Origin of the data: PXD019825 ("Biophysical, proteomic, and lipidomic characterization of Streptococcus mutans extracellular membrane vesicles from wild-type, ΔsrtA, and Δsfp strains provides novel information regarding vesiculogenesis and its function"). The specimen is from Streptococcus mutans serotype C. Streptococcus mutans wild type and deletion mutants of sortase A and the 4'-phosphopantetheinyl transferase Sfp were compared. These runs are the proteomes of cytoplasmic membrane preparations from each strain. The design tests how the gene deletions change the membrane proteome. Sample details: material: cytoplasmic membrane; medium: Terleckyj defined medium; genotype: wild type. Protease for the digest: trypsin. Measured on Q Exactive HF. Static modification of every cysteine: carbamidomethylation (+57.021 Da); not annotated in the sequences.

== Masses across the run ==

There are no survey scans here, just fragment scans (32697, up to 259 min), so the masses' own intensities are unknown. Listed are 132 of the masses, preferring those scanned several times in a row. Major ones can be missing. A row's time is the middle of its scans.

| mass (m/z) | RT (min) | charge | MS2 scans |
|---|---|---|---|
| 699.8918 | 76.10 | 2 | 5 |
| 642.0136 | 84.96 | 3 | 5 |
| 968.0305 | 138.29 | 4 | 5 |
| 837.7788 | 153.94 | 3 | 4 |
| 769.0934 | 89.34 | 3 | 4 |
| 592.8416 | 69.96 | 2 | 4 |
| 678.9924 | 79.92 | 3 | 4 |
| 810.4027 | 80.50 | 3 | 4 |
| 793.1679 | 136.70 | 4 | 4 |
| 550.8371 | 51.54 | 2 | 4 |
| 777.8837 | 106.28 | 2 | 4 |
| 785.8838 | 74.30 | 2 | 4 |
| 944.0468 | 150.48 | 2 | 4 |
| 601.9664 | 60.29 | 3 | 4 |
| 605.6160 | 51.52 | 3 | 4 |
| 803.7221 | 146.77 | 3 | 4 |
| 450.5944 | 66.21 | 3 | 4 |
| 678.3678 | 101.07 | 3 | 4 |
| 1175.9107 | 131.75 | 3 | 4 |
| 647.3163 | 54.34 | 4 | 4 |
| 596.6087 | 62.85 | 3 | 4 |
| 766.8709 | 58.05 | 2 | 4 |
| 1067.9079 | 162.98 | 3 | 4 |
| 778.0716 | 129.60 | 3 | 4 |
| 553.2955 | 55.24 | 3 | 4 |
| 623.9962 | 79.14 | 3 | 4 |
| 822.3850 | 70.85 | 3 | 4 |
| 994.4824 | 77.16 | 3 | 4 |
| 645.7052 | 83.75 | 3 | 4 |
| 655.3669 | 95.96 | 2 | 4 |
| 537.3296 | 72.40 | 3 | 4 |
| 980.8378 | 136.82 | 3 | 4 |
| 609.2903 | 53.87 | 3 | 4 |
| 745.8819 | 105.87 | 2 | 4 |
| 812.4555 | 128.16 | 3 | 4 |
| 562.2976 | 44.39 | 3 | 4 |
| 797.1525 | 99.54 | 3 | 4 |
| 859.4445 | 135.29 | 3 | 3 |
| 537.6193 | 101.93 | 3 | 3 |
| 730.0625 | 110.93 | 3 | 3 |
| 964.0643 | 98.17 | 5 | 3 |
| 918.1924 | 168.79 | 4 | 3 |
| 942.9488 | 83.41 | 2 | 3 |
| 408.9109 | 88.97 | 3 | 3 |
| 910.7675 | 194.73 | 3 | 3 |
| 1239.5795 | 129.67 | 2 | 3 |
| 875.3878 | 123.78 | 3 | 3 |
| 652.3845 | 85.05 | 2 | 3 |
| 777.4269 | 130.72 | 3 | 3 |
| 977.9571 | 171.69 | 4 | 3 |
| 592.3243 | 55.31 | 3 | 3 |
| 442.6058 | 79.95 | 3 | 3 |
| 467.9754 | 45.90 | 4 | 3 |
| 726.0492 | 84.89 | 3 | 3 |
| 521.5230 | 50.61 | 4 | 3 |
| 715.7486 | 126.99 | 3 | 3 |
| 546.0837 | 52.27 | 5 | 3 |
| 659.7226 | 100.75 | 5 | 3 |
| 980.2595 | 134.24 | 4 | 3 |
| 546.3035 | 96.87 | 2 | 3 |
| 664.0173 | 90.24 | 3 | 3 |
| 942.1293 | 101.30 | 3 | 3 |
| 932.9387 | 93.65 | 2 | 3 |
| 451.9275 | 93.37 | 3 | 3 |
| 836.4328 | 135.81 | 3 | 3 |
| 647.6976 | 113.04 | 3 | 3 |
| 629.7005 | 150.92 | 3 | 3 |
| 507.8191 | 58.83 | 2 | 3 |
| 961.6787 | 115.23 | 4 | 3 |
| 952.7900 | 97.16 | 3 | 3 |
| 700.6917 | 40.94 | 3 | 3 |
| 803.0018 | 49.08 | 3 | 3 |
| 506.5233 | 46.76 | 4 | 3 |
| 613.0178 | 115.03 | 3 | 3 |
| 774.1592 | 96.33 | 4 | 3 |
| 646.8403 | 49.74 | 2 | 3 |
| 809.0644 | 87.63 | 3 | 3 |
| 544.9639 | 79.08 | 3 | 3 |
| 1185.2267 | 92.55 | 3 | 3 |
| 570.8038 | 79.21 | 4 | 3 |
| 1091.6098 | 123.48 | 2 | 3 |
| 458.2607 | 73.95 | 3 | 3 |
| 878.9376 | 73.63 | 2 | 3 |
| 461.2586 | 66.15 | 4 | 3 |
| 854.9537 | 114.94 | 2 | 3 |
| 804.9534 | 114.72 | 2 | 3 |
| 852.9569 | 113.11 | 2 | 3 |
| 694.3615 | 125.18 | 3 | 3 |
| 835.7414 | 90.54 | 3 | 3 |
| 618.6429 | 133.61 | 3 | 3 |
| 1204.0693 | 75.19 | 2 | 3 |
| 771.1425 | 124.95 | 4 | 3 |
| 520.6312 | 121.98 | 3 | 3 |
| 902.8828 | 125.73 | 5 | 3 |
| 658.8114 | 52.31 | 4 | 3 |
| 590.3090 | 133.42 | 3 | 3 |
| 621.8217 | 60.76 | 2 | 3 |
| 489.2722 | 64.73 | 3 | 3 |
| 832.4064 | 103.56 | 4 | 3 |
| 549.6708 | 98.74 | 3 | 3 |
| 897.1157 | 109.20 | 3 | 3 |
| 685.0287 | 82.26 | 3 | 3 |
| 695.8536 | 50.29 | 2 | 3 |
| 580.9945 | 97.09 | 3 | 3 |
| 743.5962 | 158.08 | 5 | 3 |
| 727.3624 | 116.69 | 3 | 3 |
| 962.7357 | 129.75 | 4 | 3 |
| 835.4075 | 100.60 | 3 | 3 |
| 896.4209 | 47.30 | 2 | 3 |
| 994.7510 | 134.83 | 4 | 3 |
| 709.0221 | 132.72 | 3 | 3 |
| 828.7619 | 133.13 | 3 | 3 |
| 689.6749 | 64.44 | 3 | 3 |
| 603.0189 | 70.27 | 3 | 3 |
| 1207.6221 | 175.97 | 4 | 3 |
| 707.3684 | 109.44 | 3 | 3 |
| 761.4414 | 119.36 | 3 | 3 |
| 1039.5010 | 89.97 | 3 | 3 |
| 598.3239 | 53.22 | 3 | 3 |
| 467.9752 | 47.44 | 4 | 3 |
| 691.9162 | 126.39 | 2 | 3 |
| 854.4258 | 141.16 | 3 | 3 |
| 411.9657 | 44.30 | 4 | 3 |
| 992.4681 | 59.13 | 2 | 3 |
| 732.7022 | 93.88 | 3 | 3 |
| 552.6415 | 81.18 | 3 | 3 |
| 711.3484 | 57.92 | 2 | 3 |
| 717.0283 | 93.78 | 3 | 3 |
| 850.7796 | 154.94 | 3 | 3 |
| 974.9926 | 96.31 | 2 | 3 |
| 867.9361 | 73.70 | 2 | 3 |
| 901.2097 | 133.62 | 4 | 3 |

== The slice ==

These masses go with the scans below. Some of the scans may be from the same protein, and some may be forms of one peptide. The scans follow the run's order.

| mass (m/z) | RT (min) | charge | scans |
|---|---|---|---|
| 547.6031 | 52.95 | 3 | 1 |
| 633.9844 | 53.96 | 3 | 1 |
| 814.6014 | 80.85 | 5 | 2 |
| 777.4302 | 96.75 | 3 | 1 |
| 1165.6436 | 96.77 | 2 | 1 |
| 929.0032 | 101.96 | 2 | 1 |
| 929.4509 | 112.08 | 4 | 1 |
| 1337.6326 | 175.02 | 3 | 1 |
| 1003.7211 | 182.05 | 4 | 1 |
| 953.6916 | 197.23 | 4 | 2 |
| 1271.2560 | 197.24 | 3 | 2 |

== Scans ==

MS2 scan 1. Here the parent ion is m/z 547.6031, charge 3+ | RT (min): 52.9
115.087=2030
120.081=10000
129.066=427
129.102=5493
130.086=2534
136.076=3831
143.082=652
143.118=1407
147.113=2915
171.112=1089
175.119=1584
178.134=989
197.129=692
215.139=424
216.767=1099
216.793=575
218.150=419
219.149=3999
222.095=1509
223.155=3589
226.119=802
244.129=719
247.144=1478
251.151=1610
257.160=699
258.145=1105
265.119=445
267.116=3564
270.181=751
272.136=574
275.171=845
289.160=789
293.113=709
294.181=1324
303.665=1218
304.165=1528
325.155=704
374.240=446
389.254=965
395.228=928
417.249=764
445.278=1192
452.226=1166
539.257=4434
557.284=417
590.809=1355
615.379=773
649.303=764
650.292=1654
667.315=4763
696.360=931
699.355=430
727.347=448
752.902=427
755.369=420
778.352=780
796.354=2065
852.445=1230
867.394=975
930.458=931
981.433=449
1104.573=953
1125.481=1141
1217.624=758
ID: FVGLVGSNAEQSYNR [high, 99%]
Peak assignments: 120.081: immonium F, 136.076: immonium Y, 143.118: GL-CO internal, 171.112: GL internal, 175.119: y1, 219.149: a2, 226.119: VGS-H2O internal, 244.129: VGS internal, 247.144: b2, 270.181: VGL internal, 272.136: y2-NH3, 289.160: y2, 304.165: b3, 325.155: y5-H2O++, 389.254: a4, 417.249: b4, 452.226: y3, 539.257: y4, 649.303: y5-H2O, 650.292: y5-NH3, 667.315: y5, 778.352: y6-H2O, 796.354: y6, 867.394: y7, 981.433: y8, 1125.481: y10

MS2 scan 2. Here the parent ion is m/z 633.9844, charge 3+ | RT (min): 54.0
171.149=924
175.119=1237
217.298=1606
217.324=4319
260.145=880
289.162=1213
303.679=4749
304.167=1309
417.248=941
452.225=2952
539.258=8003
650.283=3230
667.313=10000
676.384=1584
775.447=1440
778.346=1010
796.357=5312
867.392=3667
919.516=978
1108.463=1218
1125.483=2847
Compared with scan 1, this peptide measures about 259.14 Da heavier. Shared peaks include scan 1's y1, y2, y3, y4, y5, y6, y7 and y10. Shifted by that mass: scan 1's b4 to 676.384 (b6 here).
ID: MKFVGLVGSNAEQSYNR [high, 99%]
Peak assignments: 175.119: y1, 260.145: b2, 289.162: y2, 304.167: FVG internal, 417.248: FVGL internal, 452.225: y3, 539.258: y4, 650.283: y5-NH3, 667.313: y5, 676.384: b6, 775.447: b7, 778.346: y6-H2O, 796.357: y6, 867.392: y7, 919.516: b9, 1108.463: y10-NH3, 1125.483: y10

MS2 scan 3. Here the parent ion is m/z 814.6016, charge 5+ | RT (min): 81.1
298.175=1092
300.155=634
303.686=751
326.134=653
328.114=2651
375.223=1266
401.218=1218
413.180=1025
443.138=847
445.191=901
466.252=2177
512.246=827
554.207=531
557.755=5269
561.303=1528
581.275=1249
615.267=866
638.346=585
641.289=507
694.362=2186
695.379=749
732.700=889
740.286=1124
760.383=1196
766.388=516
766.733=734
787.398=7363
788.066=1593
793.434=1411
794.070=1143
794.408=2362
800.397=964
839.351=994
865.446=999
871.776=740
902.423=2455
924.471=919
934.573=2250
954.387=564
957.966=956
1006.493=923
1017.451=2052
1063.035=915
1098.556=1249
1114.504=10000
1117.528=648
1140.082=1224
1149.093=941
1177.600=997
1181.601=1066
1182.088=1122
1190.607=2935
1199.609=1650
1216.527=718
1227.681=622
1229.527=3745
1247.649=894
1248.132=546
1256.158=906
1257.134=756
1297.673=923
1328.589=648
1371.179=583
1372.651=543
ID: LQKPKPIEPEDLDCNHPIATTITEVDPDDPEWVEK [high, 99%]
Peak assignments: 328.114: DPD internal, 375.223: y3, 413.180: PEW internal, 443.138: DPDD internal, 445.191: TEVD internal, 512.246: PEWV internal, 554.207: PDDPE internal, 557.755: y9++, 561.303: y4, 615.267: y10++, 638.346: b11++, 641.289: PEWVE internal, 732.700: b19+++, 740.286: PDDPEW internal, 766.388: b20+++, 787.398: y6, 902.423: y7, 934.573: b8, 957.966: b16++, 1006.493: b17++, 1017.451: y8, 1063.035: b18++, 1098.556: b19++, 1114.504: y9, 1140.082: b20-H2O++, 1149.093: b20++, 1190.607: b21-H2O++, 1199.609: b21++, 1229.527: y10, 1247.649: b22-NH3++, 1256.158: b22++, 1297.673: b23-H2O++, 1328.589: y11, 1371.179: b24++
Looks chimeric with: EGLMTTIHAYTGDQMVLDGPHR/3 at m/z 814.72, with 300.155: b3, 466.252: y4, 581.275: y5, 694.362: y6, 793.434: y7, 924.471: y8, 1117.528: b10

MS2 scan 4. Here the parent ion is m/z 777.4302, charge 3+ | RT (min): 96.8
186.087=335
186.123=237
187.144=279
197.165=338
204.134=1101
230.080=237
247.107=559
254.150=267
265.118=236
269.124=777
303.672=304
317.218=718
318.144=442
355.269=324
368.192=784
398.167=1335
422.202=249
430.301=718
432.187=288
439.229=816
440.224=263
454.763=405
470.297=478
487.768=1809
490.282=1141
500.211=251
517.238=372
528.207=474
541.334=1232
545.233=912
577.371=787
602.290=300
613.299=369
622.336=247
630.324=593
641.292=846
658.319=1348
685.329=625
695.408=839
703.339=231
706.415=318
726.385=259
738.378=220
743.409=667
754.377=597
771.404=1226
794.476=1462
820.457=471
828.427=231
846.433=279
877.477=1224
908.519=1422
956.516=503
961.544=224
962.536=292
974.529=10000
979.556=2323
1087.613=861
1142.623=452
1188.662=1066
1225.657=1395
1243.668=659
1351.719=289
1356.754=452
ID: KILDAPGVNAYTLPGNEFLLGK [high, 99%]
Peak assignments: 186.087: NA internal, 186.123: y2-H2O, 204.134: y2, 247.107: YT-H2O internal, 254.150: PGV internal, 265.118: YT internal, 269.124: PGN internal, 317.218: y3, 355.269: b3, 368.192: PGVN internal, 398.167: PGNE internal, 430.301: y4, 439.229: PGVNA internal, 454.763: b9++, 470.297: b4, 487.768: y9++, 490.282: b10++, 541.334: b5, 545.233: PGNEF internal, 577.371: y5, 602.290: PGVNAY internal, 622.336: b12++, 658.319: PGNEFL internal, 695.408: b7, 706.415: y6, 794.476: b8, 820.457: y7, 877.477: y8, 908.519: b9, 956.516: y9-H2O, 961.544: b10-H2O, 962.536: b10-NH3, 974.529: y9, 979.556: b10, 1087.613: y10, 1142.623: b11, 1188.662: y11, 1225.657: b12-H2O, 1243.668: b12, 1351.719: y12, 1356.754: b13

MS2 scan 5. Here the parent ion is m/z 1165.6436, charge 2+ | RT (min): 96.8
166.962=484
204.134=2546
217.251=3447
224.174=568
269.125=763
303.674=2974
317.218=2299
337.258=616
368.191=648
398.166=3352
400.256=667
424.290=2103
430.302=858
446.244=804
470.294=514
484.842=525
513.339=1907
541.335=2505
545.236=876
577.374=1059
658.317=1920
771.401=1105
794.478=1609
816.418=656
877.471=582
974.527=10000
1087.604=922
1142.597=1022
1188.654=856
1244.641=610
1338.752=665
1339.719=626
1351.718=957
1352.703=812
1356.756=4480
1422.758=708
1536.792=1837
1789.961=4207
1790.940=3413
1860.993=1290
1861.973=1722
The same neutral mass as scan 4, at another charge and at about the same time. Shared peaks include scan 4's y3, y4, y5, y8, y9, y10, y11 and y12.
ID: KILDAPGVNAYTLPGNEFLLGK [high, 99%]
Peak assignments: 204.134: y2, 224.174: b2-H2O, 269.125: PGN internal, 317.218: y3, 337.258: b3-H2O, 368.191: PGVN internal, 398.166: PGNE internal, 430.302: y4, 470.294: b4, 513.339: a5, 541.335: b5, 545.236: PGNEF internal, 577.374: y5, 658.317: PGNEFL internal, 794.478: b8, 877.471: y8, 974.527: y9, 1087.604: y10, 1188.654: y11, 1338.752: b13-H2O, 1339.719: b13-NH3, 1351.718: y12, 1356.756: b13, 1422.758: y13, 1536.792: y14, 1789.961: y17, 1860.993: y18

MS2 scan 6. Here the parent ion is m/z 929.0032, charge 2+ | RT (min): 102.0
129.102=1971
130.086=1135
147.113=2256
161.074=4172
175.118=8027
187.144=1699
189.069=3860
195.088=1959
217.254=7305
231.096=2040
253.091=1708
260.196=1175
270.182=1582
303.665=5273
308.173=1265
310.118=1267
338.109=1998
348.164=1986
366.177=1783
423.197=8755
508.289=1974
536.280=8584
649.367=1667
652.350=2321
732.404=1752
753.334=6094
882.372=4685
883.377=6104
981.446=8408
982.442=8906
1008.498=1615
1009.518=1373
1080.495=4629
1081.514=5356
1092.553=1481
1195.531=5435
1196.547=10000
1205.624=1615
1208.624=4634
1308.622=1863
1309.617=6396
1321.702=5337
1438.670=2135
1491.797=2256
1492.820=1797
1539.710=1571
ID: LDHGILTVDQINMFLK [high, 99%]
Peak assignments: 129.102: y1-H2O, 130.086: y1-NH3, 147.113: y1, 260.196: y2, 308.173: HGI internal, 348.164: b3-H2O, 366.177: b3, 423.197: b4, 508.289: a5, 536.280: b5, 649.367: b6, 652.350: y5, 732.404: b7-H2O, 1092.553: b10, 1208.624: y10, 1321.702: y11, 1491.797: y13
Looks chimeric with: GMETELDVVEGMQFDR/2 at m/z 928.41, with 175.118: y1, 189.069: b2, 753.334: y6, 882.372: y7, 981.446: y8, 1195.531: y10, 1308.622: y11

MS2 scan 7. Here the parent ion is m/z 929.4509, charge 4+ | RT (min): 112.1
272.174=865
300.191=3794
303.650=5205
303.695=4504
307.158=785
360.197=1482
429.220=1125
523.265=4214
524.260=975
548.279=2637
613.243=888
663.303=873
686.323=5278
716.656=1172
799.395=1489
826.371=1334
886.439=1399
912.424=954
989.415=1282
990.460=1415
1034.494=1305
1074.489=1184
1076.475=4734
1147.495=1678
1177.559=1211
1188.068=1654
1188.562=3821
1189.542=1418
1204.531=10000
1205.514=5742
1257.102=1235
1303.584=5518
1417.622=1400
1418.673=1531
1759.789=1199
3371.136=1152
ID: SVLEWLSCEVHPFENKPVM(ox)IVGASYYDQGTSR [fairly high, 90%]
Peak assignments: 300.191: b3, 360.197: VM(ox)I internal, 548.279: y5, 663.303: y6, 826.371: y7, 989.415: y8, 1076.475: y9, 1147.495: y10, 1188.068: y21++, 1188.562: y21++ M+1, 1204.531: y11, 1303.584: y12

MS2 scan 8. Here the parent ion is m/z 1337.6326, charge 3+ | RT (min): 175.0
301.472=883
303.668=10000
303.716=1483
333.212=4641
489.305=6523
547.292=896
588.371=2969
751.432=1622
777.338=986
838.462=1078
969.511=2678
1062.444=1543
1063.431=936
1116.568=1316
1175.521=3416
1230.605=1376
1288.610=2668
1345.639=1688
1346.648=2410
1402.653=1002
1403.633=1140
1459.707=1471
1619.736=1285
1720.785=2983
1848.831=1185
ID: AKEAFDDNGNIINQGTVDFLETCLDNFMSYVGVVSK [fairly high, 90%]
Peak assignments: 333.212: y3, 489.305: y5, 547.292: b5, 588.371: y6, 751.432: y7, 777.338: b7, 838.462: y8, 969.511: y9, 1062.444: b10, 1116.568: y10, 1175.521: b11, 1230.605: y11, 1288.610: b12, 1345.639: y12, 1346.648: y12 M+1, 1402.653: b13, 1848.831: y16

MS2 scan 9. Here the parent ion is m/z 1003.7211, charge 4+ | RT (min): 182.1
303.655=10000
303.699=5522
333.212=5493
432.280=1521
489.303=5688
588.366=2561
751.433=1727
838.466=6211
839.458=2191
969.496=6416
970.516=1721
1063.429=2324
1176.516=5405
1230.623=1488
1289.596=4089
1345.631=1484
Compared with scan 8, this peptide measures about 0.98 Da heavier. Recurring here: that scan's y3, y5, y6, y7, y8, y9, y11 and y12. Moved by the same mass: that scan's b10 to 1063.429, b11 to 1176.516, b12 to 1289.596.
ID: AKEAFDDN(deam)GNIINQGTVDFLETCLDNFMSYVGVVSK [low, 60%]; or AKEAFDDNGN(deam)IINQGTVDFLETCLDNFMSYVGVVSK [very low, 20%]
Positional isomers that this scan does not fully resolve.
Peak assignments (first sequence): 333.212: y3, 432.280: y4, 489.303: y5, 588.366: y6, 751.433: y7, 838.466: y8, 969.496: y9, 1063.429: b10, 1176.516: b11, 1230.623: y11, 1289.596: b12, 1345.631: y12

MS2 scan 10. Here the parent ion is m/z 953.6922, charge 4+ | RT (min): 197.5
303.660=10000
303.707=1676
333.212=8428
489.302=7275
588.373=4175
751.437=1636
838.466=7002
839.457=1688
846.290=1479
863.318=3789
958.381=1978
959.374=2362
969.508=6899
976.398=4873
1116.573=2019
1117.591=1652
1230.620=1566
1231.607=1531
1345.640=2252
Against scan 8, this peptide measures about 199.14 Da lighter. The peaks in common include scan 8's y5, y6, y7, y8, y9, y10, y11 and y12. Shifted by that mass: that scan's b10 to 863.318 (b8 here), b11 to 976.398 (b9 here).
ID: EAFDDNGNIINQGTVDFLETCLDNFMSYVGVVSK [fairly high, 90%]
Peak assignments: 333.212: y3, 489.302: y5, 588.373: y6, 751.437: y7, 838.466: y8, 846.290: b8-NH3, 863.318: b8, 958.381: b9-H2O, 959.374: b9-NH3, 969.508: y9, 976.398: b9, 1116.573: y10, 1230.620: y11, 1345.640: y12

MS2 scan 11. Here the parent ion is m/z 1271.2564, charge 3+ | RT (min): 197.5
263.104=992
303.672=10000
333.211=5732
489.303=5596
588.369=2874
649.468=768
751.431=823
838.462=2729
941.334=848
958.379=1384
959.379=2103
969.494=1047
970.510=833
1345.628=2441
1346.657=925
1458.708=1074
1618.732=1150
The same neutral mass as scan 10, in a different charge state and at about the same time. The peaks in common include scan 10's y3, y5, y6, y7, y8, y9 and y12.
ID: EAFDDNGNIINQGTVDFLETCLDNFMSYVGVVSK [fairly high, 90%]
Peak assignments: 333.211: y3, 489.303: y5, 588.369: y6, 751.431: y7, 838.462: y8, 958.379: b9-H2O, 959.379: b9-NH3, 969.494: y9, 1345.628: y12, 1458.708: y13, 1618.732: y14

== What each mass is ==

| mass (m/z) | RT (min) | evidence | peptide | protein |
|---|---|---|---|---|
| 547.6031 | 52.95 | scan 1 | FVGLVGSNAEQSYNR | NAD(P)H-dependent oxidoreductase (A0AAX1K3Y3) |
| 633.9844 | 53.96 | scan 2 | MKFVGLVGSNAEQSYNR | NAD(P)H-dependent oxidoreductase (A0AAX1K3Y3) |
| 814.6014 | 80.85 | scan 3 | LQKPKPIEPEDLDCNHPIATTITEVDPDDPEWVEK | NAD(P)H-dependent oxidoreductase (A0AAX1K3Y3) |
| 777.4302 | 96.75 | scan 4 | KILDAPGVNAYTLPGNEFLLGK | NAD(P)H-dependent oxidoreductase (A0AAX1K3Y3) |
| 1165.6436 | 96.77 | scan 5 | KILDAPGVNAYTLPGNEFLLGK | NAD(P)H-dependent oxidoreductase (A0AAX1K3Y3) |
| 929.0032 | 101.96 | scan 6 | LDHGILTVDQINMFLK | NAD(P)H-dependent oxidoreductase (A0AAX1K3Y3) |
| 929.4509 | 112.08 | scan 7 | SVLEWLSCEVHPFENKPVM(ox)IVGASYYDQGTSR | NAD(P)H-dependent oxidoreductase (A0AAX1K3Y3) |
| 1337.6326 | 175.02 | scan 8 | AKEAFDDNGNIINQGTVDFLETCLDNFMSYVGVVSK | NAD(P)H-dependent oxidoreductase (A0AAX1K3Y3) |
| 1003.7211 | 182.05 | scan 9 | AKEAFDDN(deam)GNIINQGTVDFLETCLDNFMSYVGVVSK (uncertain) | NAD(P)H-dependent oxidoreductase (A0AAX1K3Y3), if the peptide is right |
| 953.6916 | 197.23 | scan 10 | EAFDDNGNIINQGTVDFLETCLDNFMSYVGVVSK | NAD(P)H-dependent oxidoreductase (A0AAX1K3Y3) |
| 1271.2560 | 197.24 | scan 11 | EAFDDNGNIINQGTVDFLETCLDNFMSYVGVVSK | NAD(P)H-dependent oxidoreductase (A0AAX1K3Y3) |

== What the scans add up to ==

- Scans 1, 2, 3, 4, 5, 6, 7, 8, 10 and 11: 8 peptides of NAD(P)H-dependent oxidoreductase (IGS65_002795, A0AAX1K3Y3). These scans cover residues 1-17, 86-117, 124-216 and 232-247 of its 418 residues. Scan 9 may belong here too.